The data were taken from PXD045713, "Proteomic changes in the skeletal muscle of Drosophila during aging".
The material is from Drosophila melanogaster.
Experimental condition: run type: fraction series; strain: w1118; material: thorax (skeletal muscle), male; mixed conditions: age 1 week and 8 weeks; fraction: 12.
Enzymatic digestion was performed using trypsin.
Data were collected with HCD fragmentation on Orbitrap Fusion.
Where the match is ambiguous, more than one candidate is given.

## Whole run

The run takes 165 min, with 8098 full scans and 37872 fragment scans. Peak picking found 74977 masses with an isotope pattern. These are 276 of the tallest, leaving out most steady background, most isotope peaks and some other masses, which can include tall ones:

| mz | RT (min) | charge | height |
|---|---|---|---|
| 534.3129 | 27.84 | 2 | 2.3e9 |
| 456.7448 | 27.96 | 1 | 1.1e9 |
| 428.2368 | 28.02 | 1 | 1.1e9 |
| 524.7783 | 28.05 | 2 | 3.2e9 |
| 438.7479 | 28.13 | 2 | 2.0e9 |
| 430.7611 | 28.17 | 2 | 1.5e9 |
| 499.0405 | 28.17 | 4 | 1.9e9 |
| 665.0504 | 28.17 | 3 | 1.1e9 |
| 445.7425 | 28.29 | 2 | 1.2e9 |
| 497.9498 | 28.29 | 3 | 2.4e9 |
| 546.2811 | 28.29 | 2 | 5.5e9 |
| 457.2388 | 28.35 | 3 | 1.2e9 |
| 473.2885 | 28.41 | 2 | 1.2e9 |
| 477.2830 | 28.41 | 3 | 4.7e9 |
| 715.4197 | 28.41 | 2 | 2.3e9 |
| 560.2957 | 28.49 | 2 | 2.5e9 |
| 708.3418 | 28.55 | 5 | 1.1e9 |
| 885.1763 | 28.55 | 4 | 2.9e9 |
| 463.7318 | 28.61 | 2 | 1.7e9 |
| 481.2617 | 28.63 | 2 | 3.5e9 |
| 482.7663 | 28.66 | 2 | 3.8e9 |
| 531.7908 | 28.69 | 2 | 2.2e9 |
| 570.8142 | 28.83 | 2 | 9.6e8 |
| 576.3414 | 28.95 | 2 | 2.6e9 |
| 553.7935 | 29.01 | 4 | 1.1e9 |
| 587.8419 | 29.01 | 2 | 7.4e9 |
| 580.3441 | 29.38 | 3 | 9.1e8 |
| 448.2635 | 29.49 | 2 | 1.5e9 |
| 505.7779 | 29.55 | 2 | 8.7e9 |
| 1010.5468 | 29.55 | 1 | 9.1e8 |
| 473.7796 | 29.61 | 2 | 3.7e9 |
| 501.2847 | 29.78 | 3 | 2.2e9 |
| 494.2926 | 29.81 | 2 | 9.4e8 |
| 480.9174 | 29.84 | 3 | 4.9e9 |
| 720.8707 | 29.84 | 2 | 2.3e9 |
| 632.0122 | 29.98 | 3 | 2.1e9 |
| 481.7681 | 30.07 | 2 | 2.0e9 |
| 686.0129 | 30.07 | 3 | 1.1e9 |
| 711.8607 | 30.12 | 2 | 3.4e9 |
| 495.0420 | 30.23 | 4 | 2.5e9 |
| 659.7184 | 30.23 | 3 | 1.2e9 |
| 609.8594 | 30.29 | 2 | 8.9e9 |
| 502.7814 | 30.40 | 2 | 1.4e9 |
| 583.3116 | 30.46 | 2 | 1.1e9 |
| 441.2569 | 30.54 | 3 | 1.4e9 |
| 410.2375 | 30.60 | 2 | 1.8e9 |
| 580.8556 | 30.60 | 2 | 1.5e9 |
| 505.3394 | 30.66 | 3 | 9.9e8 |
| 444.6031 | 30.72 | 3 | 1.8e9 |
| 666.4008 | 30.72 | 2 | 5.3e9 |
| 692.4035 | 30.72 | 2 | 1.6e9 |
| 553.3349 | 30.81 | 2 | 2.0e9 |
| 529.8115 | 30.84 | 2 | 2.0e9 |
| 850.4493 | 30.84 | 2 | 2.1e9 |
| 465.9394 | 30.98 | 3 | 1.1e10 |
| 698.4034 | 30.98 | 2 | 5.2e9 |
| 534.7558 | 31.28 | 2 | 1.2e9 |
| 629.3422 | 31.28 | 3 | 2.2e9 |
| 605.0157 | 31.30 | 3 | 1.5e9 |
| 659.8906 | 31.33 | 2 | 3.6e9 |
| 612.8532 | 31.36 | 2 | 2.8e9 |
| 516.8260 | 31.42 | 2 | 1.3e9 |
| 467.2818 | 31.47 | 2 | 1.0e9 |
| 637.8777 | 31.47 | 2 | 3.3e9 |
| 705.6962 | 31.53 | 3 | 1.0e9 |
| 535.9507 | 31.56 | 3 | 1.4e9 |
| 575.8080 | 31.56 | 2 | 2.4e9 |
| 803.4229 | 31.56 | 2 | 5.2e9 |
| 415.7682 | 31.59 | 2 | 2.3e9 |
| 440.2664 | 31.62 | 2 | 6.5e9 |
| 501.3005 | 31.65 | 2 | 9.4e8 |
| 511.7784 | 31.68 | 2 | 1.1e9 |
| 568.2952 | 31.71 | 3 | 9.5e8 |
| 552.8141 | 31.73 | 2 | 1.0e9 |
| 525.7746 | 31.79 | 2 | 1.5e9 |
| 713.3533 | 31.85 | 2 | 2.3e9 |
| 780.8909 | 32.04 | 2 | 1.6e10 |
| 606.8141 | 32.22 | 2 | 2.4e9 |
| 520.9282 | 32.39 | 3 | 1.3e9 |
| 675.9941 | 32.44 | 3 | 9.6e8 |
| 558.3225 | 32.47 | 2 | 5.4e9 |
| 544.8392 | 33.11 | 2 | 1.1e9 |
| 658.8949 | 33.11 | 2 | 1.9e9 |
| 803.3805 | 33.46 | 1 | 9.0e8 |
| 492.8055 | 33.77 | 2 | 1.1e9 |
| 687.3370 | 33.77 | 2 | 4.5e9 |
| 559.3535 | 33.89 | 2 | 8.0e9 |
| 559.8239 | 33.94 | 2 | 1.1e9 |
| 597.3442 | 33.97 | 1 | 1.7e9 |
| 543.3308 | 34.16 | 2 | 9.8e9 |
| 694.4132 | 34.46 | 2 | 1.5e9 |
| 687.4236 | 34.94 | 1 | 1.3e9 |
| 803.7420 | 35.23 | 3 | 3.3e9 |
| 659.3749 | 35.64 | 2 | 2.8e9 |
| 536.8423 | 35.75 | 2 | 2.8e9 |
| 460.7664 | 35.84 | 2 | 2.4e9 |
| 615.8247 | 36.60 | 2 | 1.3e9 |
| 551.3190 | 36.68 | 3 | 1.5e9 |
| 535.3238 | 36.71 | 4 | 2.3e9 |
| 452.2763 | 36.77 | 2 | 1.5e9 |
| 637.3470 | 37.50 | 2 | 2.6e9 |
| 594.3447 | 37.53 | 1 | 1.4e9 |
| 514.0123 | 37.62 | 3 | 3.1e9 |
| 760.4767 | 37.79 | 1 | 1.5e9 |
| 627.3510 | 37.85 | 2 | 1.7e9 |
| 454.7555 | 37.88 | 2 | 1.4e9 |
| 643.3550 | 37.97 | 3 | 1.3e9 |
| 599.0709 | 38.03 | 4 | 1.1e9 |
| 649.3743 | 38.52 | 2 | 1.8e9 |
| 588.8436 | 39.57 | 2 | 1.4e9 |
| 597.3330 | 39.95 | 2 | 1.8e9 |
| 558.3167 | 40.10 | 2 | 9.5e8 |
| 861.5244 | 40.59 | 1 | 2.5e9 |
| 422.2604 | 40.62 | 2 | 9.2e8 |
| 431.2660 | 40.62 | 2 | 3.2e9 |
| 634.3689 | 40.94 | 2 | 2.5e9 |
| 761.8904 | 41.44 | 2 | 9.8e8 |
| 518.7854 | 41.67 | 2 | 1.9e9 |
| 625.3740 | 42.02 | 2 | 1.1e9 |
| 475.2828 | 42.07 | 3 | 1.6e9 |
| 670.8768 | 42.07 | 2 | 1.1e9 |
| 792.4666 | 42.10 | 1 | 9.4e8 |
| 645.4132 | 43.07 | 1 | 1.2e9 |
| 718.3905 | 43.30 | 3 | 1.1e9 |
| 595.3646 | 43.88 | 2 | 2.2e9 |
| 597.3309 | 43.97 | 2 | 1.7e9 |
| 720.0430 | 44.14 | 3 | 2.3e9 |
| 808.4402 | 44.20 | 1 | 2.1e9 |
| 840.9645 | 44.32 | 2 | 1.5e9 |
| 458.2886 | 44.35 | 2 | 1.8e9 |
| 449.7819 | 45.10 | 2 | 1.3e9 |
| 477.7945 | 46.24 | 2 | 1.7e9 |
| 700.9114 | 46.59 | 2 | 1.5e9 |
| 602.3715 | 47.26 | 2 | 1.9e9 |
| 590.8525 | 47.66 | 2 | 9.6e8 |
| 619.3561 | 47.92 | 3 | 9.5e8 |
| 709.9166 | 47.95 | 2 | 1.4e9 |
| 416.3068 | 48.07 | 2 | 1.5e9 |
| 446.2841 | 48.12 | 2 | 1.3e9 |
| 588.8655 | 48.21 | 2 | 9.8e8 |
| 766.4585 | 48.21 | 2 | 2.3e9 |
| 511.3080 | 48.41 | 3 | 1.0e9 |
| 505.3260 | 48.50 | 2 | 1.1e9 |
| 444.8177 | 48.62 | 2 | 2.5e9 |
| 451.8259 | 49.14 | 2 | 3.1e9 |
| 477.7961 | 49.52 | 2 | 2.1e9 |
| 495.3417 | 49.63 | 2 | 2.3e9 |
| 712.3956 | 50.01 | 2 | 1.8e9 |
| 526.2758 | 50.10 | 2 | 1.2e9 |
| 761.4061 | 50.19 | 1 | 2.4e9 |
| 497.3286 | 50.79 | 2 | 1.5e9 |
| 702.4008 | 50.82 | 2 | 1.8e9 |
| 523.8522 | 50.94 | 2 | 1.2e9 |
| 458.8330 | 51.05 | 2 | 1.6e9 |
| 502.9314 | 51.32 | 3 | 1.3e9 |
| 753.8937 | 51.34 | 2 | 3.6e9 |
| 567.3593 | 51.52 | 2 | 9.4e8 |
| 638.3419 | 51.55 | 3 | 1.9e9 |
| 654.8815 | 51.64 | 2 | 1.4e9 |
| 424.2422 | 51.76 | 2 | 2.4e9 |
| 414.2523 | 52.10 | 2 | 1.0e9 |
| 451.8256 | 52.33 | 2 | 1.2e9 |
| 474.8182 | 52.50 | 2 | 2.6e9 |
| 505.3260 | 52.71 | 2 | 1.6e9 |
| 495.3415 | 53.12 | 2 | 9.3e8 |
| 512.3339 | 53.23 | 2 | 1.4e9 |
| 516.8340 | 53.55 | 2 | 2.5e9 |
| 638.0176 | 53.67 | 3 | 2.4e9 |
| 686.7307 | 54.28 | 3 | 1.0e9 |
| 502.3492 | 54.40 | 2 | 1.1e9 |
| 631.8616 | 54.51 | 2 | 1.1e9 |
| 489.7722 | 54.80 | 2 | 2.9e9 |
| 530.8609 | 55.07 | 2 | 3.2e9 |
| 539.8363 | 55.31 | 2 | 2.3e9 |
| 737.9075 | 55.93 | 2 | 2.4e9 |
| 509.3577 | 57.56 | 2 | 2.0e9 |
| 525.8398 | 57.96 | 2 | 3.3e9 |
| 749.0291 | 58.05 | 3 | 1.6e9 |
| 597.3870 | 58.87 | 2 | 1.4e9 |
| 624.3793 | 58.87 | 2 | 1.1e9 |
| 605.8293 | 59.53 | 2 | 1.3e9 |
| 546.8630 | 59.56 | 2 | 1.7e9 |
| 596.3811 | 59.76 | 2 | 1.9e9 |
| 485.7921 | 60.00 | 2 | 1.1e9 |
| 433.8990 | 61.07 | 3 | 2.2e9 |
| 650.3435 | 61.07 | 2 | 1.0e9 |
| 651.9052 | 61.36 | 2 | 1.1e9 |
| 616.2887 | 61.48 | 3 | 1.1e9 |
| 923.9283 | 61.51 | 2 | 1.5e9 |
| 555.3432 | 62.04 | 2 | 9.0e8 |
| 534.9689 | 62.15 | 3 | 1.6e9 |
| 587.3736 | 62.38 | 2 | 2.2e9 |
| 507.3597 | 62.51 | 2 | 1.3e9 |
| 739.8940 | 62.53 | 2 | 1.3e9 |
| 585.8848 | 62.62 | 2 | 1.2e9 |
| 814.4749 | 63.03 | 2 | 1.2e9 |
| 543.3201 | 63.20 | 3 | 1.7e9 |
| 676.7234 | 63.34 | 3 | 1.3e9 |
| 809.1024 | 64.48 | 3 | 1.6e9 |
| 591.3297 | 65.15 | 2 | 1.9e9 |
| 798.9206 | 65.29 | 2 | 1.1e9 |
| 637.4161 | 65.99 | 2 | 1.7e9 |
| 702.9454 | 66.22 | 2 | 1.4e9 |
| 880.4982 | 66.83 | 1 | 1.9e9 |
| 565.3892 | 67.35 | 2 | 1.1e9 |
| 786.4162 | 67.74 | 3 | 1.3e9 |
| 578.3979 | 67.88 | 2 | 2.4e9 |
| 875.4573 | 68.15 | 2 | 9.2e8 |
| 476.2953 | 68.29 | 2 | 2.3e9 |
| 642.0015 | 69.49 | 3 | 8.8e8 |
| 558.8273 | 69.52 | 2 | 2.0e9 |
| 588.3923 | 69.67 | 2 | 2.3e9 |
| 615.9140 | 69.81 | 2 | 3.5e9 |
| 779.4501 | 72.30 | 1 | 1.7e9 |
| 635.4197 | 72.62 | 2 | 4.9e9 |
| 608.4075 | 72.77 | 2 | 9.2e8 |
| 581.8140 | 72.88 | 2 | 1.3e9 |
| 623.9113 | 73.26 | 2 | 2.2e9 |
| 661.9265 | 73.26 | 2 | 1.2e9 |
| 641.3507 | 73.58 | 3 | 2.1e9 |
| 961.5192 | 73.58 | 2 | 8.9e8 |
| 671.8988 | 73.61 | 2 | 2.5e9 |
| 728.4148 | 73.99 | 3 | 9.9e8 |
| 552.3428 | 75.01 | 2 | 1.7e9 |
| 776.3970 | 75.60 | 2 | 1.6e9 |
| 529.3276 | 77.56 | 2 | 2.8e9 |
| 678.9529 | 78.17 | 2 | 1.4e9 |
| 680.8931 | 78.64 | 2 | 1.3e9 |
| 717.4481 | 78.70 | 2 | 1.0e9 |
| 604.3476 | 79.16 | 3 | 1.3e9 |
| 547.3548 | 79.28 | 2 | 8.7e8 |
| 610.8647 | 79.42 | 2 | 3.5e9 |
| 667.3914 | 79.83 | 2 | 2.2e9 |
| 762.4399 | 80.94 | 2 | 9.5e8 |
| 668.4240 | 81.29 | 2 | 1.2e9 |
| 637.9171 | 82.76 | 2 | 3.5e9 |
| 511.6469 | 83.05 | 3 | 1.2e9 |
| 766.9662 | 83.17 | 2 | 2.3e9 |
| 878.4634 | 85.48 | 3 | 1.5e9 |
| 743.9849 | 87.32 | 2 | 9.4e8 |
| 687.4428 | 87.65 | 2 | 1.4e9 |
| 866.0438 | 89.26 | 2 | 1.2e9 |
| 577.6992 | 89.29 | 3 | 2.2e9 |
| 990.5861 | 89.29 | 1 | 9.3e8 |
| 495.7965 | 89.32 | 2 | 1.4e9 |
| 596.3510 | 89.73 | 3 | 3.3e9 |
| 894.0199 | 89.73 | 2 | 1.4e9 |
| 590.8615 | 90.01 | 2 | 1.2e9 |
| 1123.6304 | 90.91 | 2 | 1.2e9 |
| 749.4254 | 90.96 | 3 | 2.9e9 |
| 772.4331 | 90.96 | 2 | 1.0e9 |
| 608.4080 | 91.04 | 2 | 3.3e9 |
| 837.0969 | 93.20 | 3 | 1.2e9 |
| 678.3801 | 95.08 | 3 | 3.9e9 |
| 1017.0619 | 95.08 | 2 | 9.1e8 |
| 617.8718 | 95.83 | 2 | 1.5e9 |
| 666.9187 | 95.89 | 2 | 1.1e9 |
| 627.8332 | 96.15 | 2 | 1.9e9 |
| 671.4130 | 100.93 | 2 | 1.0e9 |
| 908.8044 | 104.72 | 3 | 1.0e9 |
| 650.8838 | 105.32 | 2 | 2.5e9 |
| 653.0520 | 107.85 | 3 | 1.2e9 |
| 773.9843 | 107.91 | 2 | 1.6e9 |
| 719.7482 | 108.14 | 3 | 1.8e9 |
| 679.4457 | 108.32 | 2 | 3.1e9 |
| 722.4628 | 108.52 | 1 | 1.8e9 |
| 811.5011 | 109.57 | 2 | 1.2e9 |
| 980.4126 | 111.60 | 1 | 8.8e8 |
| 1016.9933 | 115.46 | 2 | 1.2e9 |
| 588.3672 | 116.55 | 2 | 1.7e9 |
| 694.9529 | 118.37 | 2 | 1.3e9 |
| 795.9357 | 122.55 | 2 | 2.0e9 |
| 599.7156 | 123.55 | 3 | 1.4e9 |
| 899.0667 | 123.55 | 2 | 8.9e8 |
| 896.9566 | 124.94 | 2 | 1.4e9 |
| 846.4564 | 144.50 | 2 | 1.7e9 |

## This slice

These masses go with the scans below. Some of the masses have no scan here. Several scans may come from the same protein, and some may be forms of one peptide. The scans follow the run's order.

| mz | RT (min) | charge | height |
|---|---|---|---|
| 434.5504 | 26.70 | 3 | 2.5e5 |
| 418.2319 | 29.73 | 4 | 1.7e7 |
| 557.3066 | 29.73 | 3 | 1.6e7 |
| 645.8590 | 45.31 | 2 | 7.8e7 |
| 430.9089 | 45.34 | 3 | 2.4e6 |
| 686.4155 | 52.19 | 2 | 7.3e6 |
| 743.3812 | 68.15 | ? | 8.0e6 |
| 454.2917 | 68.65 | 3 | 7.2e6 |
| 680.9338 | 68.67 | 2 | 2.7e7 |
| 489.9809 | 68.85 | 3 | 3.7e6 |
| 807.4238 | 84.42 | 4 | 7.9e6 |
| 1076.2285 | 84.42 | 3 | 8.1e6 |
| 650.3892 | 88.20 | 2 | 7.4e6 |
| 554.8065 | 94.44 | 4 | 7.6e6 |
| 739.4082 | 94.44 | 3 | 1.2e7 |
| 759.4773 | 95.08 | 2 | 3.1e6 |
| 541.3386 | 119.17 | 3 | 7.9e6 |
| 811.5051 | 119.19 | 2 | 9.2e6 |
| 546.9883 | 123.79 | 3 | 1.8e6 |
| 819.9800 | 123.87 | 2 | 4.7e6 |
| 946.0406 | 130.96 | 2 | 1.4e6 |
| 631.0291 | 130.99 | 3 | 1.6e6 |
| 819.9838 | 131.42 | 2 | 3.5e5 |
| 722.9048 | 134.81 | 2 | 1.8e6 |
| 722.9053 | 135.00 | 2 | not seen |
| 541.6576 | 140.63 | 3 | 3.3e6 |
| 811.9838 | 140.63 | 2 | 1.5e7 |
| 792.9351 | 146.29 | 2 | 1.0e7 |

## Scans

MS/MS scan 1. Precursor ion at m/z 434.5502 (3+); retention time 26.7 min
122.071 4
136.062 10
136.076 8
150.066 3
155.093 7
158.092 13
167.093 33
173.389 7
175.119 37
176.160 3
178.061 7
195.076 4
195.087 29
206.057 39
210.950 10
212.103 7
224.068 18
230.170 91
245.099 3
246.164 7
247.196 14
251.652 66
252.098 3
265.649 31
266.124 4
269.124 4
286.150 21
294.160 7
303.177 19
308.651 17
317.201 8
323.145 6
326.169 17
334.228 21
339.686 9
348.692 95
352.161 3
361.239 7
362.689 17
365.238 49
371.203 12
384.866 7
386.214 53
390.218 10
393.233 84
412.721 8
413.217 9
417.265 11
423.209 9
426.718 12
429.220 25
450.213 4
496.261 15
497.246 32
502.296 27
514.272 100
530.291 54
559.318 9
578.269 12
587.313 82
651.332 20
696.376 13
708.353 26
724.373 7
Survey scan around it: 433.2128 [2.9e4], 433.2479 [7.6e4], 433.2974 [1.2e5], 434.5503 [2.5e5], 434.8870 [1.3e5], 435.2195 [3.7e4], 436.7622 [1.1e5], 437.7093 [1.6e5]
Call: (tmt)-YHGHQM(ox)QR (confident)
Fragment ions:
514.272: y4-CH4SO
230.170: cleaved tag
393.233: b1
587.313: b3
530.291: b2
386.214: y3-CH4SO
365.238: a1
175.119: y1
265.649: b2++
502.296: a2
708.353: y6-CH4SO
286.150: y2-NH3
651.332: y5-CH4SO
303.177: y2
362.689: b4++
696.376: a4
158.092: y1-NH3
426.718: b5++
578.269: y4
413.217: precursor-CH4SO+++
559.318: a3
136.076: imm Y
724.373: b4
294.160: b3++
323.145: internal-GHQ
450.213: y3

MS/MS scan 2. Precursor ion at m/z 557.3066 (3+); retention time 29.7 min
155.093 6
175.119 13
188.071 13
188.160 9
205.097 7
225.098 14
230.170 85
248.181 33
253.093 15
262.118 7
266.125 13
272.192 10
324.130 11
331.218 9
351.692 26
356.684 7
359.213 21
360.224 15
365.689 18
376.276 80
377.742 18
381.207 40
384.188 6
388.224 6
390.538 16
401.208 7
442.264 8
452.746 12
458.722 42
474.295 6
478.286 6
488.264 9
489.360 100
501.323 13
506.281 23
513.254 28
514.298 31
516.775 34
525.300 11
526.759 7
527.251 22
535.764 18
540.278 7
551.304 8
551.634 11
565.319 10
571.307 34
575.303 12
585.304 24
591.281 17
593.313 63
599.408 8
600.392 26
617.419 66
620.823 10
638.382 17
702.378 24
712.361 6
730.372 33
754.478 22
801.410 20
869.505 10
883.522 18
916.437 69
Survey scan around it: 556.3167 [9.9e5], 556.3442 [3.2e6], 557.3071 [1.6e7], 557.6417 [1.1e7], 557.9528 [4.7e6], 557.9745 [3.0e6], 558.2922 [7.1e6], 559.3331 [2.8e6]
Call: (tmt)-EFSHADHQLK(tmt) (confident)
Fragment ions:
489.360: y2
230.170: cleaved tag
376.276: y1
916.437: b6
617.419: y3
593.313: b3
458.722: b6++
730.372: b4
600.392: y3-NH3
702.378: a4
506.281: b2
754.478: y4
527.251: b7++
359.213: b1
801.410: b5
365.689: b4++
377.742: y4++
591.281: b8++
253.093: internal-DH
225.098: internal-SH
266.125: internal-HQ
575.303: b3-H2O
324.130: internal-HAD
551.634: precursor-NH3+++
565.319: a3
869.505: y5
331.218: a1
599.408: y3-H2O
551.304: precursor-H2O+++
401.208: b5++
356.684: b4-H2O++
478.286: a2
712.361: b4-H2O

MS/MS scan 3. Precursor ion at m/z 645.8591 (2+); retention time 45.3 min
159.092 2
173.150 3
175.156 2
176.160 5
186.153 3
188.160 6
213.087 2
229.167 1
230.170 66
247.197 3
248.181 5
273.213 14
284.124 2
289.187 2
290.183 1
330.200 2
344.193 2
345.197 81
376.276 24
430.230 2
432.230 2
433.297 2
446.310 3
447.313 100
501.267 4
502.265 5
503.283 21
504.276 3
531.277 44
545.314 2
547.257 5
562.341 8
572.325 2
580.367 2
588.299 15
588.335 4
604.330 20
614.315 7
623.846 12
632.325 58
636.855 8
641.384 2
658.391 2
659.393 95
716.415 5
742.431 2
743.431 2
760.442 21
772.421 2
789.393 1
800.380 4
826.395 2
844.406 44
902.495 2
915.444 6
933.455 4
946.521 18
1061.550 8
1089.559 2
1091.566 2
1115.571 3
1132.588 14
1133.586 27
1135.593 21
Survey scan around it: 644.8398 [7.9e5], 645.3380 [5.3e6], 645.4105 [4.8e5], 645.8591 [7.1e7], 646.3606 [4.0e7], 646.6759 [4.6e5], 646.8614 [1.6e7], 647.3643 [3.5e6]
Call: (tmt)-DWTPDAK(tmt) (confident)
Fragment ions:
447.313: y2
659.393: y4
345.197: b1
230.170: cleaved tag
632.325: b3
531.277: b2
844.406: b5
376.276: y1
503.283: a2
760.442: y5
604.330: a3
946.521: y6
562.341: y3
636.855: precursor-H2O++
614.315: b3-H2O
915.444: b6
159.092: imm W
545.314: y3-NH3
641.384: y4-H2O
330.200: y4++
284.124: internal-PDA
213.087: internal-PD
826.395: b5-H2O
742.431: y5-H2O

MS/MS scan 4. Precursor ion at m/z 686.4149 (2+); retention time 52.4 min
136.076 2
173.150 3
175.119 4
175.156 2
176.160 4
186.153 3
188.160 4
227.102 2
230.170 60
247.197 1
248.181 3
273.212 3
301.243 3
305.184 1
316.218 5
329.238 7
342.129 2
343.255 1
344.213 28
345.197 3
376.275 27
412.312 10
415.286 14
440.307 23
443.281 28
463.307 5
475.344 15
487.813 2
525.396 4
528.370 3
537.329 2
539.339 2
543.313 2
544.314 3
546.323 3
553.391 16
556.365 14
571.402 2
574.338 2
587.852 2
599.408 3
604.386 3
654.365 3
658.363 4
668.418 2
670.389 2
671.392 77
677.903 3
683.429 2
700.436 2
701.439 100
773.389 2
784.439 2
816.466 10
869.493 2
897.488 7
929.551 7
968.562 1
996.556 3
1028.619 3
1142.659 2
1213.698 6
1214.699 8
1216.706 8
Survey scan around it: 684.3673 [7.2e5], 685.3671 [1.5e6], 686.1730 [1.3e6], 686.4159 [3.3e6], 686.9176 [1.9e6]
Call: (tmt)-NVIDPEVK(tmt) (confident)
Fragment ions:
701.439: y4
671.392: b4
230.170: cleaved tag
443.281: b2
344.213: b1
376.275: y1
475.344: y2
415.286: a2
556.365: b3
816.466: y5
929.551: y6
897.488: b6
316.218: a1
677.903: precursor-NH3++
604.386: y3
528.370: a3
654.365: b4-NH3
1028.619: y7
996.556: b7
227.102: internal-PE
683.429: y4-H2O
869.493: a6
539.339: b3-NH3
342.129: internal-DPE
968.562: a7

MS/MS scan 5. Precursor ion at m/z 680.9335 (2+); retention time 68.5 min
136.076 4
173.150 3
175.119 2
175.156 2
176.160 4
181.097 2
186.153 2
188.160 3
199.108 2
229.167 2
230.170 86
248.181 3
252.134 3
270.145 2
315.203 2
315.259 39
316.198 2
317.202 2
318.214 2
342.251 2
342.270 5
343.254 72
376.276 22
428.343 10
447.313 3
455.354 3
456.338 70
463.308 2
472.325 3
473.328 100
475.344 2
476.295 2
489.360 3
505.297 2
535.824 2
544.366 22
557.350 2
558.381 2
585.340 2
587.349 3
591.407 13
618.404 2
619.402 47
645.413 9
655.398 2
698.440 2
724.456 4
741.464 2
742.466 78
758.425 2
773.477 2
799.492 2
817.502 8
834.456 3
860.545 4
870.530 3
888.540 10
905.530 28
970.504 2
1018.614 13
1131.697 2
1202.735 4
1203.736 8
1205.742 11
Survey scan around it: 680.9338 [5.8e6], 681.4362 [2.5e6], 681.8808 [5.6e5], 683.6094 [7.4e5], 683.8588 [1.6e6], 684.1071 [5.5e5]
Call: (tmt)-IIYPTAPK(tmt) (confident)
Fragment ions:
473.328: y2
230.170: cleaved tag
742.466: y5
343.254: b1
456.338: b2
619.402: b3
315.259: a1
905.530: y6
376.276: y1
544.366: y3
1018.614: y7
591.407: a3
888.540: b6
428.343: a2
645.413: y4
817.502: b5
724.456: y5-H2O
136.076: imm Y
860.545: a6
252.134: internal-PTA-H2O
870.530: b6-H2O
270.145: internal-PTA
698.440: b4-H2O
799.492: b5-H2O
181.097: internal-PT-H2O
199.108: internal-PT

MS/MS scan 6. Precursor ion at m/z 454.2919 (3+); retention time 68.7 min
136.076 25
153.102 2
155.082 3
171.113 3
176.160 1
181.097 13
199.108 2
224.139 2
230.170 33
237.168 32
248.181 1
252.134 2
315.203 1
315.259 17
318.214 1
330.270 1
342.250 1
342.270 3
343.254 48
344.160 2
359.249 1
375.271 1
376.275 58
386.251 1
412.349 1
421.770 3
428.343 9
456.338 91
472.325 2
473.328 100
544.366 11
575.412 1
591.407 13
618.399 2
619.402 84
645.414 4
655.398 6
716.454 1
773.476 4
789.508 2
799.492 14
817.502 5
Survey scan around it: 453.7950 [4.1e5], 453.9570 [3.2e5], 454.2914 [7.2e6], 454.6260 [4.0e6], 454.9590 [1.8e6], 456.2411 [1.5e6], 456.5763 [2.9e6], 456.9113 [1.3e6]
Same neutral mass as scan 5, at another charge and at about the same time. Shared peaks include that scan's b1, b2, b3, b5, y1, y2, y3 and y4.
Call: (tmt)-IIYPTAPK(tmt) (confident)
Fragment ions:
473.328: y2
456.338: b2
619.402: b3
376.275: y1
343.254: b1
230.170: cleaved tag
237.168: y2++
136.076: imm Y
315.259: a1
799.492: b5-H2O
591.407: a3
181.097: internal-PT-H2O
544.366: y3
428.343: a2
817.502: b5
645.414: y4
171.113: internal-PT-CO
789.508: a5
199.108: internal-PT
716.454: b4
359.249: y1-NH3

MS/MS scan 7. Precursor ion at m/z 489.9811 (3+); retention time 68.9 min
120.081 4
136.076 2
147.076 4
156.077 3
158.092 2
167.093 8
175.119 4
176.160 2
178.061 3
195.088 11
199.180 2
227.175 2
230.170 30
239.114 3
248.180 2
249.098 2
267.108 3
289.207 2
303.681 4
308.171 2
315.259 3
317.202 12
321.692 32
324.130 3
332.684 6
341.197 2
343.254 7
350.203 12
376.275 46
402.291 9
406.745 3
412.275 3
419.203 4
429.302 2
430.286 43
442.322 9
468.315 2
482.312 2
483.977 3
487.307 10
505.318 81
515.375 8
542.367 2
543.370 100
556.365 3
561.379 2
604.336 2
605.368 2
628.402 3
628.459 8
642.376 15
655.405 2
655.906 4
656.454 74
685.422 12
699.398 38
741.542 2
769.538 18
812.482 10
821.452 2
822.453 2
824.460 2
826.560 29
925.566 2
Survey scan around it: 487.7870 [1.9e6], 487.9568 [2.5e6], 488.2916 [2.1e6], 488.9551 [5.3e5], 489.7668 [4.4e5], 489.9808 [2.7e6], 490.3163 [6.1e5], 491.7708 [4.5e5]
Call: (tmt)-SILLLGHEK(tmt) (confident)
Fragment ions:
543.370: b3
505.318: y2
656.454: b4
376.275: y1
430.286: b2
699.398: y4
321.692: y3++
230.170: cleaved tag
826.560: b6
769.538: b5
642.376: y3
317.202: b1
350.203: y4++
195.088: internal-GH
812.482: y5
487.307: y2-H2O
402.291: a2
167.093: internal-GH-CO
515.375: a3
628.459: a4
406.745: y5++
267.108: internal-HE
483.977: precursor-H2O+++
324.130: internal-GHE
412.275: b2-H2O
239.114: internal-HE-CO
925.566: y6
227.175: internal-IL
199.180: internal-IL-CO
341.197: y4-H2O++
741.542: a5
249.098: internal-HE-H2O
289.207: a1
308.171: internal-LGH
482.312: b7++

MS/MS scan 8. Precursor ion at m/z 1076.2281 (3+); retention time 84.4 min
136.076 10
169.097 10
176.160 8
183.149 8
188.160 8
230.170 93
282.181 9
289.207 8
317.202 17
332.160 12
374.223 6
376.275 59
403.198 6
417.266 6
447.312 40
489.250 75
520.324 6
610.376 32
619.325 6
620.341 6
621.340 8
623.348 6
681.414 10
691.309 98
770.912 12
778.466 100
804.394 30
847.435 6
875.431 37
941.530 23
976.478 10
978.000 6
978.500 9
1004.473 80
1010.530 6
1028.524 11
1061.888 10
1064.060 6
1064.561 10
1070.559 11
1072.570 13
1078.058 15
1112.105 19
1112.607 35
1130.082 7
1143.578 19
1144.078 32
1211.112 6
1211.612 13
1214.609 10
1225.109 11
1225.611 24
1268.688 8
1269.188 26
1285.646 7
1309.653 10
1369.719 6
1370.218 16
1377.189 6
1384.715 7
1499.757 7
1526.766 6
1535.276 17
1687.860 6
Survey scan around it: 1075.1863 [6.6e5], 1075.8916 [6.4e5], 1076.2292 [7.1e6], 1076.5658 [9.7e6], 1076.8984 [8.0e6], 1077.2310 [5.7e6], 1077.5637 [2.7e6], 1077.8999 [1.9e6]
Call: (tmt)-SGDSDLAEPIAVRPTSETVMYPAYAK(tmt) (confident)
Fragment ions:
778.466: y5
691.309: b5
230.170: cleaved tag
1004.473: b8
489.250: b3
376.275: y1
447.312: y2
875.431: b7
1112.607: y18++ isotope
610.376: y3
1144.078: b20++ isotope
804.394: b6
1225.611: b21++ isotope
941.530: y6
1143.578: b20++
1112.105: y18++
317.202: b1
1370.218: y23++ isotope
1078.058: b19++
1072.570: y7
332.160: internal-YPA
770.912: b13++
1070.559: precursor-NH3+++
1028.524: b18++
1225.109: b21++
169.097: internal-PA
976.478: a8
681.414: y4
136.076: imm Y
1214.609: b10
282.181: internal-PIA
978.500: b17++ isotope
289.207: a1
1268.688: y21++
1285.646: b11
1384.715: b12
374.223: b2
847.435: a7
978.000: b17++
1369.719: y23++
403.198: internal-PAYA

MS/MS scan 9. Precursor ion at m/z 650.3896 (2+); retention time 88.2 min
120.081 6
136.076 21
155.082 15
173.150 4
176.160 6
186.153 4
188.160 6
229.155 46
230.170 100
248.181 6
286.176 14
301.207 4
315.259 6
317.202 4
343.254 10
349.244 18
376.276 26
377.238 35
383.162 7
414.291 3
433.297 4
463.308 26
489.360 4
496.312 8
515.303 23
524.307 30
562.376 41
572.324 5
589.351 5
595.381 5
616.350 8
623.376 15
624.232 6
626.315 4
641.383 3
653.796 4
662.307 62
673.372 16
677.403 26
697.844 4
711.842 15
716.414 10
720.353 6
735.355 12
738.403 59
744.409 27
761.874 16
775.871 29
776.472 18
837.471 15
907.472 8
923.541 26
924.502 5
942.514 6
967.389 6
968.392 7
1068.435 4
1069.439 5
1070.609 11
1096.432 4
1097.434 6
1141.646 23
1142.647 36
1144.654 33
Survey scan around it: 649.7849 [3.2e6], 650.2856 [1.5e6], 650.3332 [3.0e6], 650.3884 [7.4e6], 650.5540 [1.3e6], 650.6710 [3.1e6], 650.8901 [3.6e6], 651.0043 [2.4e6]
Call: (tmt)-FFVDVSK(tmt) (confident)
Fragment ions:
230.170: cleaved tag
738.403: b4
562.376: y3
377.238: b1
524.307: b2
677.403: y4
376.276: y1
463.308: y2
923.541: y6
349.244: a1
776.472: y5
837.471: b5
623.376: b3
496.312: a2
120.081: imm F
924.502: b6
595.381: a3
641.383: precursor-H2O++

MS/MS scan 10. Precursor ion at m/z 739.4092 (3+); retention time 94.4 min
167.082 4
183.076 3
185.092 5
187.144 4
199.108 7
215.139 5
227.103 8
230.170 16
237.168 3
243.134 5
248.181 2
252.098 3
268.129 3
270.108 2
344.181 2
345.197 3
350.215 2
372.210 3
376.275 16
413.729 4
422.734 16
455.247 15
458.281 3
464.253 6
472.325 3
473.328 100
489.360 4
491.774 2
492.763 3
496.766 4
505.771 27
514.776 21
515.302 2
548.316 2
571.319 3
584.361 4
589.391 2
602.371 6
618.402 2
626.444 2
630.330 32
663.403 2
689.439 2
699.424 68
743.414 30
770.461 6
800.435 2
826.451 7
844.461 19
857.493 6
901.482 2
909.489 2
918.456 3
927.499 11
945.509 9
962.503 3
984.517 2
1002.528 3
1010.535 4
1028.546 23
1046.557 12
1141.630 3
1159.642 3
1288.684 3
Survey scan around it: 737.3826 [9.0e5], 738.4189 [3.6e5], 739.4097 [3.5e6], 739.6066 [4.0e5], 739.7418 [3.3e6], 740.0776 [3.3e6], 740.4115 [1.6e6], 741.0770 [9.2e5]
Call: (tmt)-DIGDLTTTLEASAPEPK(tmt) (confident)
Fragment ions:
473.328: y2
699.424: y4
630.330: b4
743.414: b5
1028.546: b8-H2O
844.461: b6
230.170: cleaved tag
376.275: y1
1046.557: b8
927.499: b7-H2O
945.509: b7
227.103: internal-PE
199.108: internal-PE-CO
826.451: b6-H2O
857.493: y6
602.371: y3
770.461: y5
243.134: internal-LE
215.139: internal-LT
584.361: y3-H2O
187.144: internal-LT-CO
345.197: b1
458.281: b2
237.168: y2++
1288.684: b10
1159.642: b9
1141.630: b9-H2O
515.302: b3
350.215: y4++
344.181: internal-TLE

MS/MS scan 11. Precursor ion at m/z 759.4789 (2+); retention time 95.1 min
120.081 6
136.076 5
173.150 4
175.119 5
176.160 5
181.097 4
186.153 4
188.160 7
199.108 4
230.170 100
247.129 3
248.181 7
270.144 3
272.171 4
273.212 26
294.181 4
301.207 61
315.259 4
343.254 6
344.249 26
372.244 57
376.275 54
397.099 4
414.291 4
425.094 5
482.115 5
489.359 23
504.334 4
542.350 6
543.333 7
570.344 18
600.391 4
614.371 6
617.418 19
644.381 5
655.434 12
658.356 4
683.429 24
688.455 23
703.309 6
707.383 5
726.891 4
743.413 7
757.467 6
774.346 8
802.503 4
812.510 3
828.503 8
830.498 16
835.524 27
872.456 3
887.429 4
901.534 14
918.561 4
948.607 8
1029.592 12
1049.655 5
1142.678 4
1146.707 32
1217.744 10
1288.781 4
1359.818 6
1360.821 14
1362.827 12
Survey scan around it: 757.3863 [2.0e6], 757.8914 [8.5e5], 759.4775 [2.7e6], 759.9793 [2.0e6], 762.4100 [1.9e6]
Call: (tmt)-AATPLFGVRK(tmt) (unlikely)
Fragment ions:
230.170: cleaved tag
301.207: b1
372.244: b2
376.275: y1
1146.707: y8
835.524: y5
273.212: a1
344.249: a2
683.429: b5
688.455: y4
570.344: b4
830.498: b6
655.434: a5
1217.744: y9
948.607: y6
542.350: a4
120.081: imm F
199.108: internal-TP
181.097: internal-TP-H2O
1142.678: b9
802.503: a6
270.144: internal-ATP

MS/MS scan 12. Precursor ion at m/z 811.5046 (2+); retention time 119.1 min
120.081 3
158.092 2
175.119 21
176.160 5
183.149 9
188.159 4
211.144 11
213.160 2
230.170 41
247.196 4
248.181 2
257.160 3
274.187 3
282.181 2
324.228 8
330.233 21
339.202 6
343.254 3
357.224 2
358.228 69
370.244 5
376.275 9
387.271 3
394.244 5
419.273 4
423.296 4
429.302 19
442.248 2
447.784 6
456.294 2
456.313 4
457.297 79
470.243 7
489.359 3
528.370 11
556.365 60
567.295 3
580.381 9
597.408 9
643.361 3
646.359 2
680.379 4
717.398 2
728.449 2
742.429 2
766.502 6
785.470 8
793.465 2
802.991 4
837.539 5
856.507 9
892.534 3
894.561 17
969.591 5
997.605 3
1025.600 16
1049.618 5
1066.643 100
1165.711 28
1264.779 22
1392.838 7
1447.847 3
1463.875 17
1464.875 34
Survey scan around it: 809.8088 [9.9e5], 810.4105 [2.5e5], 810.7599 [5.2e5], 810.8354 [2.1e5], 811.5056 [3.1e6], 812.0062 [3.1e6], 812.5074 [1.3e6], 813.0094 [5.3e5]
Call: (tmt)-QVVPLAGMPILVR (confident)
Fragment ions:
1066.643: y10
457.297: b2
358.228: b1
556.365: b3
230.170: cleaved tag
1165.711: y11
1264.779: y12
330.233: a1
175.119: y1
429.302: a2
894.561: b7
1025.600: b8
211.144: internal-PL
528.370: a3
580.381: y5-NH3
597.408: y5
183.149: internal-PL-CO
856.507: y8
324.228: internal-PIL
785.470: y7
470.243: internal-PLAGM
339.202: internal-PLAG
766.502: b5
1049.618: y10-NH3
370.244: y3-NH3
837.539: b6
969.591: y9
423.296: internal-PILV
802.991: precursor-NH3++
997.605: a8
257.160: y2-NH3
387.271: y3
567.295: internal-PLAGMP
274.187: y2
213.160: internal-LV
282.181: internal-PLA
158.092: y1-NH3
728.449: y6

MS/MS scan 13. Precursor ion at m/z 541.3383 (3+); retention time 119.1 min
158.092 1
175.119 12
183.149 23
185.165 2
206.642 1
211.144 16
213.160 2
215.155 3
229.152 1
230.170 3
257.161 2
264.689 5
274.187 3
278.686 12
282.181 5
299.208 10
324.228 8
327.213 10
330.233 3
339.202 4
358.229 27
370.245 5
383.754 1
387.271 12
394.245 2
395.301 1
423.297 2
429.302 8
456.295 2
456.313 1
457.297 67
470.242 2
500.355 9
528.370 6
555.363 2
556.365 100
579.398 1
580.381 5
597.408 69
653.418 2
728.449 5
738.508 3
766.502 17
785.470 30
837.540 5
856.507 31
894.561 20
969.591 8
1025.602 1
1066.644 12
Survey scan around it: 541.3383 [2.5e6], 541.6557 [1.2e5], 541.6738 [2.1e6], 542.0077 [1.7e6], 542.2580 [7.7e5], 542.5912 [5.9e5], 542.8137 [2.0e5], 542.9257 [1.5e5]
Same neutral mass as scan 12, at another charge and at about the same time. The peaks in common include scan 12's y2, y3, y5, y6, y7, y8, y9 and y10.
Call: (tmt)-QVVPLAGMPILVR (confident)
Fragment ions:
556.365: b3
597.408: y5
457.297: b2
856.507: y8
785.470: y7
358.229: b1
183.149: internal-PL-CO
894.561: b7
766.502: b5
211.144: internal-PL
1066.644: y10
387.271: y3
175.119: y1
299.208: y5++
500.355: y4
429.302: a2
324.228: internal-PIL
969.591: y9
528.370: a3
728.449: y6
580.381: y5-NH3
837.540: b6
282.181: internal-PLA
370.245: y3-NH3
339.202: internal-PLAG
330.233: a1
738.508: a5
230.170: cleaved tag
274.187: y2
257.161: y2-NH3
653.418: b4
423.297: internal-PILV
185.165: internal-LV-CO
470.242: internal-PLAGM
213.160: internal-LV
158.092: y1-NH3
1025.602: b8

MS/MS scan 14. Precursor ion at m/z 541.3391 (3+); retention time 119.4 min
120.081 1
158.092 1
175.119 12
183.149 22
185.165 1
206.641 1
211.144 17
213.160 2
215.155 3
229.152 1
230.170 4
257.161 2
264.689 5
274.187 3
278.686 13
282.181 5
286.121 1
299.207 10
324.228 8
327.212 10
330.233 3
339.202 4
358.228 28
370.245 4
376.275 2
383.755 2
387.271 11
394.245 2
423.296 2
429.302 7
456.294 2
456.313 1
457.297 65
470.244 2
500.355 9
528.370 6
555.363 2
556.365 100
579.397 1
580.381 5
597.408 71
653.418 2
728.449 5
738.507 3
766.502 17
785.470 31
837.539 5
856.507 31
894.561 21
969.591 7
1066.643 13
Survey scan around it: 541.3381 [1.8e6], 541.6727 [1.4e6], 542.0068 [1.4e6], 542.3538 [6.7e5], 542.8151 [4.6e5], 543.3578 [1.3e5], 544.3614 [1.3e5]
The same neutral mass as scan 12, in a different charge state and at about the same time. The peaks in common include that scan's y2, y3, y5, y6, y7, y8, y9 and y10.
Call: (tmt)-QVVPLAGMPILVR (confident)
Fragment ions:
556.365: b3
597.408: y5
457.297: b2
856.507: y8
785.470: y7
358.228: b1
183.149: internal-PL-CO
894.561: b7
766.502: b5
211.144: internal-PL
1066.643: y10
175.119: y1
387.271: y3
299.207: y5++
500.355: y4
324.228: internal-PIL
969.591: y9
429.302: a2
528.370: a3
282.181: internal-PLA
728.449: y6
837.539: b6
580.381: y5-NH3
339.202: internal-PLAG
370.245: y3-NH3
230.170: cleaved tag
738.507: a5
330.233: a1
274.187: y2
257.161: y2-NH3
653.418: b4
423.296: internal-PILV
213.160: internal-LV
470.244: internal-PLAGM
158.092: y1-NH3
185.165: internal-LV-CO
286.121: internal-GMP

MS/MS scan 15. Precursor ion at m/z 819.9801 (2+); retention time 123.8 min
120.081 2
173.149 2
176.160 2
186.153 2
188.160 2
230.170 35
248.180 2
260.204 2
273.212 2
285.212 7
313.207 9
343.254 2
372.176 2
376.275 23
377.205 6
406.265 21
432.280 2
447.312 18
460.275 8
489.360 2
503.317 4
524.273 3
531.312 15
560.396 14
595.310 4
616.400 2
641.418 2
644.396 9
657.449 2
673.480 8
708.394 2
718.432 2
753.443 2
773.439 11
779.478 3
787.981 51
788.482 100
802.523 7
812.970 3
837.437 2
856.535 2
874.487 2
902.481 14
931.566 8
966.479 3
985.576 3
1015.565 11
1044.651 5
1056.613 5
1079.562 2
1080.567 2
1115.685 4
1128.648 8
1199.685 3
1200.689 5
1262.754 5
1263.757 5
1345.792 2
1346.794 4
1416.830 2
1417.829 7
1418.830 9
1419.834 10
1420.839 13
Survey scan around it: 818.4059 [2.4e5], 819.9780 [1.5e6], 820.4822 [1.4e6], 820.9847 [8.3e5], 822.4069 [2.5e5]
Call: (tmt)-M(ox)FALEELLAK(tmt) (confident)
Fragment ions:
787.981: precursor-CH4SO++
230.170: cleaved tag
376.275: y1
447.312: y2
531.312: b3-CH4SO
902.481: b6-CH4SO
560.396: y3
1015.565: b7-CH4SO
773.439: b5-CH4SO
644.396: b4-CH4SO
673.480: y4
1128.648: b8-CH4SO
460.275: b2-CH4SO
931.566: y6
802.523: y5
377.205: b1
1044.651: y7
1263.757: y9 isotope
1262.754: y9
1200.689: b9-CH4SO isotope
1115.685: y8
595.310: b3
1199.685: b9-CH4SO
966.479: b6
524.273: b2
837.437: b5
1080.567: b7 isotope
708.394: b4
1079.562: b7
372.176: internal-LEE
120.081: imm F

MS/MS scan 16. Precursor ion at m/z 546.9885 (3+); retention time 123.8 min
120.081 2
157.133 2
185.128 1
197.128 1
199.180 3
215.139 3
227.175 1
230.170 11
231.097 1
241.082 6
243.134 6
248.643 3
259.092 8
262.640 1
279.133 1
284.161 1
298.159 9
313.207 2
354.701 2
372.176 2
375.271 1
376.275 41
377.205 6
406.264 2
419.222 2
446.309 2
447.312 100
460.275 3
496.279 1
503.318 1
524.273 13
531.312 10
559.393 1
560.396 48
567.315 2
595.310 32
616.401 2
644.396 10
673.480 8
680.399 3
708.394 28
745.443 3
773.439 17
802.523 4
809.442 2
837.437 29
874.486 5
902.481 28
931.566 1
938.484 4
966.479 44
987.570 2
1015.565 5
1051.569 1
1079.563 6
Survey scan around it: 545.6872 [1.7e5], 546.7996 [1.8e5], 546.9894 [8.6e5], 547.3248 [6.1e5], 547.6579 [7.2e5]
Same neutral mass as scan 15, at another charge and at about the same time. The peaks in common include scan 15's b6, b7, y1, y2, y3, y4, y5 and y6.
Call: (tmt)-M(ox)FALEELLAK(tmt) (confident)
Fragment ions:
447.312: y2
560.396: y3
966.479: b6
376.275: y1
595.310: b3
837.437: b5
708.394: b4
902.481: b6-CH4SO
773.439: b5-CH4SO
524.273: b2
230.170: cleaved tag
531.312: b3-CH4SO
644.396: b4-CH4SO
259.092: internal-EE
673.480: y4
377.205: b1
1079.563: b7
243.134: internal-LE
241.082: internal-EE-H2O
1015.565: b7-CH4SO
938.484: a6
802.523: y5
215.139: internal-LE-CO
199.180: internal-LL-CO
460.275: b2-CH4SO
680.399: a4
567.315: a3
372.176: internal-LEE
809.442: a5
120.081: imm F
157.133: internal-AL-CO
231.097: internal-EE-CO
185.128: internal-AL
496.279: a2
227.175: internal-LL
1051.569: a7
931.566: y6

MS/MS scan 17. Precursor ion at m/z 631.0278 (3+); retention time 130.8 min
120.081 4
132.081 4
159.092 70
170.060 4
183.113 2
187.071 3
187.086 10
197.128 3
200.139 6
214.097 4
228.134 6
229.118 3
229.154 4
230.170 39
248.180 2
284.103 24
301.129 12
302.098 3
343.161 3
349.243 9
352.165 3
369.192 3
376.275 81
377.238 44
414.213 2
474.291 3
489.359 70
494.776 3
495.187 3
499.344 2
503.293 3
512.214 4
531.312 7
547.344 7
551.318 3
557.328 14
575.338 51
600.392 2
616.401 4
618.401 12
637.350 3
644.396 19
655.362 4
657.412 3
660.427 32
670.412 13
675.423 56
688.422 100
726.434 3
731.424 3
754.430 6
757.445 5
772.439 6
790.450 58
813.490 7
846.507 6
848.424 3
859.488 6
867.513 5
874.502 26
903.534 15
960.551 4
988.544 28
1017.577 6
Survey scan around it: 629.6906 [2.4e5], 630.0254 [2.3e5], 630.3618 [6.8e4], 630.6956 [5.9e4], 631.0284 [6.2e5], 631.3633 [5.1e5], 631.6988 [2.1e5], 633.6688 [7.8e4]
Call: (tmt)-FPTIWNLDGELK(tmt) (confident)
Fragment ions:
688.422: b4
376.275: y1
159.092: imm W
489.359: y2
790.450: y5
675.423: y4
575.338: b3
377.238: b1
230.170: cleaved tag
660.427: a4
988.544: b6
874.502: b5
903.534: y6
557.328: b3-H2O
670.412: b4-H2O
618.401: y3
301.129: internal-WN
349.243: a1
547.344: a3
772.439: y5-H2O
846.507: a5
1017.577: y7
200.139: internal-NL-CO
228.134: internal-NL
960.551: a6
120.081: imm F
229.118: internal-LD
657.412: y4-H2O
187.071: internal-GE
302.098: internal-DGE
474.291: b2
343.161: internal-NLD
600.392: y3-H2O
414.213: internal-IWN

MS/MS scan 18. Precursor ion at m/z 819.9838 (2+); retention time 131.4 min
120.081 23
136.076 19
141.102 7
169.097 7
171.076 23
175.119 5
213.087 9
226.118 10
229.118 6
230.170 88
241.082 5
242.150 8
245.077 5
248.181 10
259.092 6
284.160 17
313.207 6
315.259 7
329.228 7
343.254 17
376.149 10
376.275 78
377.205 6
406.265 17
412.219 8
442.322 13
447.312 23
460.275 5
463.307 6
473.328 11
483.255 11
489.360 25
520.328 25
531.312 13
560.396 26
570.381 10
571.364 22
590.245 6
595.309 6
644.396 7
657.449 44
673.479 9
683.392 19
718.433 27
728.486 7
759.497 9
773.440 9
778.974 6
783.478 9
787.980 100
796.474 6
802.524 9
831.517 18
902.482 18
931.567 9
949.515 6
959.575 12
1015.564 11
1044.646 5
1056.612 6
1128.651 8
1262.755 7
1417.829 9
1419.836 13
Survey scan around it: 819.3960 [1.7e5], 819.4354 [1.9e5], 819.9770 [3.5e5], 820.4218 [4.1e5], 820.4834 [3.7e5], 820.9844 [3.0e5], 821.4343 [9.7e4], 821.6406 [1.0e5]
Same precursor as scan 15, but 8 min later. The peaks in common include that scan's y1, y2, y3, y4, y5, y6, y7 and y9.
Call: (tmt)-M(ox)FALEELLAK(tmt) (confident)
Fragment ions:
787.980: precursor-CH4SO++
230.170: cleaved tag
376.275: y1
560.396: y3
447.312: y2
120.081: imm F
902.482: b6-CH4SO
531.312: b3-CH4SO
1015.564: b7-CH4SO
802.524: y5
931.567: y6
673.479: y4
773.440: b5-CH4SO
1128.651: b8-CH4SO
1262.755: y9
644.396: b4-CH4SO
595.309: b3
377.205: b1
1044.646: y7
460.275: b2-CH4SO

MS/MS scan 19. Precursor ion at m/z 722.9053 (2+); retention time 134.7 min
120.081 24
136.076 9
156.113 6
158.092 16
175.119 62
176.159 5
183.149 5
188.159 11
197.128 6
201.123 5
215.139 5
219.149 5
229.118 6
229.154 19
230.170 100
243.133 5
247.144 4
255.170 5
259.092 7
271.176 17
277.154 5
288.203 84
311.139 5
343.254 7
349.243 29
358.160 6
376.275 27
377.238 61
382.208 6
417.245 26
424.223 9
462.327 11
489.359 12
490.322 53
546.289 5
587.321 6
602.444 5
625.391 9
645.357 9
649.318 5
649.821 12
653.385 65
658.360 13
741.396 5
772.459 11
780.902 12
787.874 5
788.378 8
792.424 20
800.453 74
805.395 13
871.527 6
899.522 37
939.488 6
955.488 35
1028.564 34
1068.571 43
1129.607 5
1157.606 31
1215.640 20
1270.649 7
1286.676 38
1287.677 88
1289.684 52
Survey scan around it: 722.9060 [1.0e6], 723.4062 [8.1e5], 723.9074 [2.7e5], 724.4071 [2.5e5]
Call: (tmt)-FLYFVEELR (confident)
Fragment ions:
230.170: cleaved tag
288.203: y2
800.453: b4
653.385: b3
175.119: y1
377.238: b1
490.322: b2
1068.571: y8
899.522: b5
955.488: y7
1028.564: b6
1157.606: b7
349.243: a1
417.245: y3
120.081: imm F
792.424: y6
271.176: y2-NH3
158.092: y1-NH3
772.459: a4
462.327: a2
424.223: internal-LYF
625.391: a3
645.357: y5
136.076: imm Y
259.092: internal-EE
229.118: internal-VE
358.160: internal-VEE
871.527: a5
311.139: internal-YF
215.139: internal-EL-CO
243.133: internal-EL
277.154: internal-LY
546.289: y4
219.149: internal-FV-CO
201.123: internal-VE-CO
1129.607: a7
247.144: internal-FV

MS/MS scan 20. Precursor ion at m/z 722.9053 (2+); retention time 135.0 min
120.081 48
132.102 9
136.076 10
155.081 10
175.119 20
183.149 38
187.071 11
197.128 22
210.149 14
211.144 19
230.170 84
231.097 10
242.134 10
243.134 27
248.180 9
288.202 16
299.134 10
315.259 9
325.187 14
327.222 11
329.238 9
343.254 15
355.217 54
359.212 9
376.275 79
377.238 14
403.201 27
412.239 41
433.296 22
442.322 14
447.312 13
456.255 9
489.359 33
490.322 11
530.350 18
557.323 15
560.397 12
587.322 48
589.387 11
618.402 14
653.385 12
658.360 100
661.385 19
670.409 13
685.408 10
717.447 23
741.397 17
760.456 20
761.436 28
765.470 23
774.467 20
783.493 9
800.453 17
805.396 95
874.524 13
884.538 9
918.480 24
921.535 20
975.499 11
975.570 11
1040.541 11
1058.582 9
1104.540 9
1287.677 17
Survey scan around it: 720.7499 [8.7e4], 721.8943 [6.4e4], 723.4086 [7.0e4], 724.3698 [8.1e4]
Same precursor as scan 19 and at about the same time. Recurring here: that scan's b1, b2, b3, b4, y1 and y2.
Call: (tmt)-FLYFVEELR (probable)
Fragment ions:
230.170: cleaved tag
120.081: imm F
175.119: y1
800.453: b4
288.202: y2
377.238: b1
653.385: b3
490.322: b2
136.076: imm Y

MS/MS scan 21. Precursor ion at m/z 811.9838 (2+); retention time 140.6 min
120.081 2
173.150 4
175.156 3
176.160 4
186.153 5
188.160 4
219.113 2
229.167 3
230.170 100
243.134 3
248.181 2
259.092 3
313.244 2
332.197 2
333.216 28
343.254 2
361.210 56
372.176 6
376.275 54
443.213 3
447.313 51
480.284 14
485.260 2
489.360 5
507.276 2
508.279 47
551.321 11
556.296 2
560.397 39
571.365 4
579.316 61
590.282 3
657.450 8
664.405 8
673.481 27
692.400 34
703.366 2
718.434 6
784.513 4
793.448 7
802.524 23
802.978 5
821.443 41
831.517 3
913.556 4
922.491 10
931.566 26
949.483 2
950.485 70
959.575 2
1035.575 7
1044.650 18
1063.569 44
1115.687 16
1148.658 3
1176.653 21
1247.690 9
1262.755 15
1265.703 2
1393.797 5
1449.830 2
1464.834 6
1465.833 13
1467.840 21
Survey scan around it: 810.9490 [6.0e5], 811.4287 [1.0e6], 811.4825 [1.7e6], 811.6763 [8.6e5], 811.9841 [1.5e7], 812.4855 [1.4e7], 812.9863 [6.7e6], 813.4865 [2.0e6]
Relative to scan 16, the neutral mass is about 15.99 Da lighter. Shared peaks include scan 16's y1, y2, y3, y4, y5 and y6. Shifted by that mass: scan 16's b1 to 361.210, b2 to 508.279, b3 to 579.316, b4 to 692.400, b5 to 821.443.
Call: (tmt)-MFALEELLAK(tmt) (confident)
Fragment ions:
230.170: cleaved tag
950.485: b6
579.316: b3
361.210: b1
376.275: y1
447.313: y2
508.279: b2
1063.569: b7
821.443: b5
560.397: y3
692.400: b4
333.216: a1
673.481: y4
931.566: y6
802.524: y5
1176.653: b8
1044.650: y7
1115.687: y8
1262.755: y9
480.284: a2
551.321: a3
922.491: a6
1247.690: b9
664.405: a4
793.448: a5
1035.575: a7
372.176: internal-LEE
802.978: precursor-H2O++
784.513: y5-H2O
913.556: y6-H2O
443.213: internal-ALEE
243.134: internal-LE
1148.658: a8
259.092: internal-EE
120.081: imm F
219.113: internal-FA
332.197: internal-FAL
485.260: internal-LEEL

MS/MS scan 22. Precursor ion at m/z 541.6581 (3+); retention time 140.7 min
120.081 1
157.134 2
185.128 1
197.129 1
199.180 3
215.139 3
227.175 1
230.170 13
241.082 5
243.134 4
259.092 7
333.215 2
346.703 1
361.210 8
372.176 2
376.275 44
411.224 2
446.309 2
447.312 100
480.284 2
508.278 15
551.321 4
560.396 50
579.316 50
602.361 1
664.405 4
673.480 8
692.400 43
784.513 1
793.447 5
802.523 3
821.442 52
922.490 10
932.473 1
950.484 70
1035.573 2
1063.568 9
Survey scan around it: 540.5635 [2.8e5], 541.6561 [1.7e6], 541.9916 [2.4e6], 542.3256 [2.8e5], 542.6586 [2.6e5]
Same neutral mass as scan 21, in a different charge state and at about the same time. Recurring here: scan 21's b5, b6, b7, y1, y2, y3, y4 and y5.
Call: (tmt)-MFALEELLAK(tmt) (confident)
Fragment ions:
447.312: y2
950.484: b6
821.442: b5
560.396: y3
579.316: b3
376.275: y1
692.400: b4
508.278: b2
230.170: cleaved tag
922.490: a6
1063.568: b7
673.480: y4
361.210: b1
259.092: internal-EE
241.082: internal-EE-H2O
793.447: a5
551.321: a3
243.134: internal-LE
664.405: a4
215.139: internal-LE-CO
802.523: y5
199.180: internal-LL-CO
333.215: a1
480.284: a2
1035.573: a7
157.134: internal-AL-CO
372.176: internal-LEE
120.081: imm F
185.128: internal-AL
227.175: internal-LL
932.473: b6-H2O
784.513: y5-H2O

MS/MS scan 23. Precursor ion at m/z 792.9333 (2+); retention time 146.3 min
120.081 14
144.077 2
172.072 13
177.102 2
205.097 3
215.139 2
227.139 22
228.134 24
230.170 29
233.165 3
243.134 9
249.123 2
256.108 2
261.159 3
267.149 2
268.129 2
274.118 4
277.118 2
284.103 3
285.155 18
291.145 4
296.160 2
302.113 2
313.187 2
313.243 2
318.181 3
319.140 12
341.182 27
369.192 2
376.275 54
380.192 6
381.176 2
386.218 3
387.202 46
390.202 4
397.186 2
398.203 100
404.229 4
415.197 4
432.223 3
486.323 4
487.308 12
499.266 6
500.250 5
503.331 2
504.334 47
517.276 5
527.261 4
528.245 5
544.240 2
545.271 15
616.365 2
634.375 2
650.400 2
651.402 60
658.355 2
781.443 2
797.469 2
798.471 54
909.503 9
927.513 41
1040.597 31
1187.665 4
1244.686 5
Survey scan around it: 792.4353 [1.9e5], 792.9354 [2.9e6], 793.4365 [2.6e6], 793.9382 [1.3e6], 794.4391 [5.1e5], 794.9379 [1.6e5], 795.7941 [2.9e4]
Call: (ac)-ALNGFLEFFQK(tmt) (confident)
Fragment ions:
398.203: b4
651.402: y3
798.471: y4
376.275: y1
504.334: y2
927.513: y5
1040.597: y6
230.170: cleaved tag
341.182: b3
228.134: internal-LN
227.139: b2
285.155: internal-LNG
545.271: b5
120.081: imm F
172.072: internal-NG
319.140: internal-NGF
487.308: y2-NH3
909.503: y5-H2O
243.134: internal-LE
380.192: b4-H2O
1244.686: y8
528.245: b5-NH3
517.276: a5
1187.665: y7
486.323: y2-H2O
390.202: internal-FLE
527.261: b5-H2O
233.165: internal-FL-CO
432.223: internal-LNGF
318.181: internal-GFL
261.159: internal-FL
205.097: internal-GF
144.077: internal-NG-CO
781.443: y4-NH3
249.123: internal-EF-CO
658.355: b6
215.139: internal-LE-CO
277.118: internal-EF
177.102: internal-GF-CO
381.176: b4-NH3
634.375: y3-NH3
313.187: a3

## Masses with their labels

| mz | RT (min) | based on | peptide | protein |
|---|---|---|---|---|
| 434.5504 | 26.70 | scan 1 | (tmt)-YHGHQM(ox)QR | nahoda |
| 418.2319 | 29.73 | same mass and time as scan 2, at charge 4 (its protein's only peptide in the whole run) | (tmt)-EFSHADHQLK(tmt) | 5PtaseI (rests on one peptide) |
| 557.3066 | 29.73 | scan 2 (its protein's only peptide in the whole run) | (tmt)-EFSHADHQLK(tmt) | 5PtaseI (rests on one peptide) |
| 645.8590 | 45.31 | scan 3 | (tmt)-DWTPDAK(tmt) | GluProRS |
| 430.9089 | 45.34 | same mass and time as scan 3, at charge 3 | (tmt)-DWTPDAK(tmt) | GluProRS |
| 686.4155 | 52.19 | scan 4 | (tmt)-NVIDPEVK(tmt) | GluProRS |
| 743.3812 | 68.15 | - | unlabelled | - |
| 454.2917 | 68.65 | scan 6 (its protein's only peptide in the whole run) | (tmt)-IIYPTAPK(tmt) | palmitoyl-protein hydrolase (Q9VGV9) (rests on one peptide) |
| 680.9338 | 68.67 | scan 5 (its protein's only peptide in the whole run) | (tmt)-IIYPTAPK(tmt) | palmitoyl-protein hydrolase (Q9VGV9) (rests on one peptide) |
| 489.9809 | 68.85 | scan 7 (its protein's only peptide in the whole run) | (tmt)-SILLLGHEK(tmt) | LP02352p (Q9VD22) (rests on one peptide) |
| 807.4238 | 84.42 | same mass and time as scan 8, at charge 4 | (tmt)-SGDSDLAEPIAVRPTSETVMYPAYAK(tmt) | GluProRS |
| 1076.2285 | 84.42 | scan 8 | (tmt)-SGDSDLAEPIAVRPTSETVMYPAYAK(tmt) | GluProRS |
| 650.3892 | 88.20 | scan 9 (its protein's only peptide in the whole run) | (tmt)-FFVDVSK(tmt) | Ac3 (rests on one peptide) |
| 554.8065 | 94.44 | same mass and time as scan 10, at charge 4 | (tmt)-DIGDLTTTLEASAPEPK(tmt) | nahoda |
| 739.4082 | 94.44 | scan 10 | (tmt)-DIGDLTTTLEASAPEPK(tmt) | nahoda |
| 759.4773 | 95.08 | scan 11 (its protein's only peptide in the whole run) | (tmt)-AATPLFGVRK(tmt) (only a guess) | LD01937p (Q7PLS1), if the peptide is right (rests on one peptide) |
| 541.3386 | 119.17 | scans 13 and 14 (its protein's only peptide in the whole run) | (tmt)-QVVPLAGMPILVR | EG:152A3.5 protein (Fbgn0003116;pn protein) (O18399) (rests on one peptide) |
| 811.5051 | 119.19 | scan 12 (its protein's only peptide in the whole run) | (tmt)-QVVPLAGMPILVR | EG:152A3.5 protein (Fbgn0003116;pn protein) (O18399) (rests on one peptide) |
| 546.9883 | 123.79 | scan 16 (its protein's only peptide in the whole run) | (tmt)-M(ox)FALEELLAK(tmt) | mRpS22 (rests on one peptide) |
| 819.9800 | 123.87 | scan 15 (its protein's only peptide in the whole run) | (tmt)-M(ox)FALEELLAK(tmt) | mRpS22 (rests on one peptide) |
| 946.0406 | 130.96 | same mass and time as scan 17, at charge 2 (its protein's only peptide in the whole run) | (tmt)-FPTIWNLDGELK(tmt) | VGAT (rests on one peptide) |
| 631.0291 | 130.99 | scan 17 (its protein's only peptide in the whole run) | (tmt)-FPTIWNLDGELK(tmt) | VGAT (rests on one peptide) |
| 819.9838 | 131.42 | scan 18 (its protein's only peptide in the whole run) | (tmt)-M(ox)FALEELLAK(tmt) | mRpS22 (rests on one peptide) |
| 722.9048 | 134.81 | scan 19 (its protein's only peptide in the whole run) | (tmt)-FLYFVEELR | Cht5 (rests on one peptide) |
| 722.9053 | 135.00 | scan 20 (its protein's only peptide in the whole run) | (tmt)-FLYFVEELR | Cht5 (rests on one peptide) |
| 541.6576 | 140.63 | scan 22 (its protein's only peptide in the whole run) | (tmt)-MFALEELLAK(tmt) | mRpS22 (rests on one peptide) |
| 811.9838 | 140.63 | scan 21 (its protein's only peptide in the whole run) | (tmt)-MFALEELLAK(tmt) | mRpS22 (rests on one peptide) |
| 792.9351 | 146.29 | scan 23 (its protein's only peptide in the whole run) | (ac)-ALNGFLEFFQK(tmt) | Mob3 (rests on one peptide) |

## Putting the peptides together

- Scans 1 and 10: 2 peptides of Nahoda protein (nahoda, Q9GP66). These scans cover residues 309-325 and 712-719 of its 1335 residues.
- Scans 3, 4 and 8: 3 peptides of Bifunctional glutamate/proline--tRNA ligase (GluProRS, P28668). These scans cover residues 1070-1077, 1093-1099 and 1308-1333 of its 1714 residues.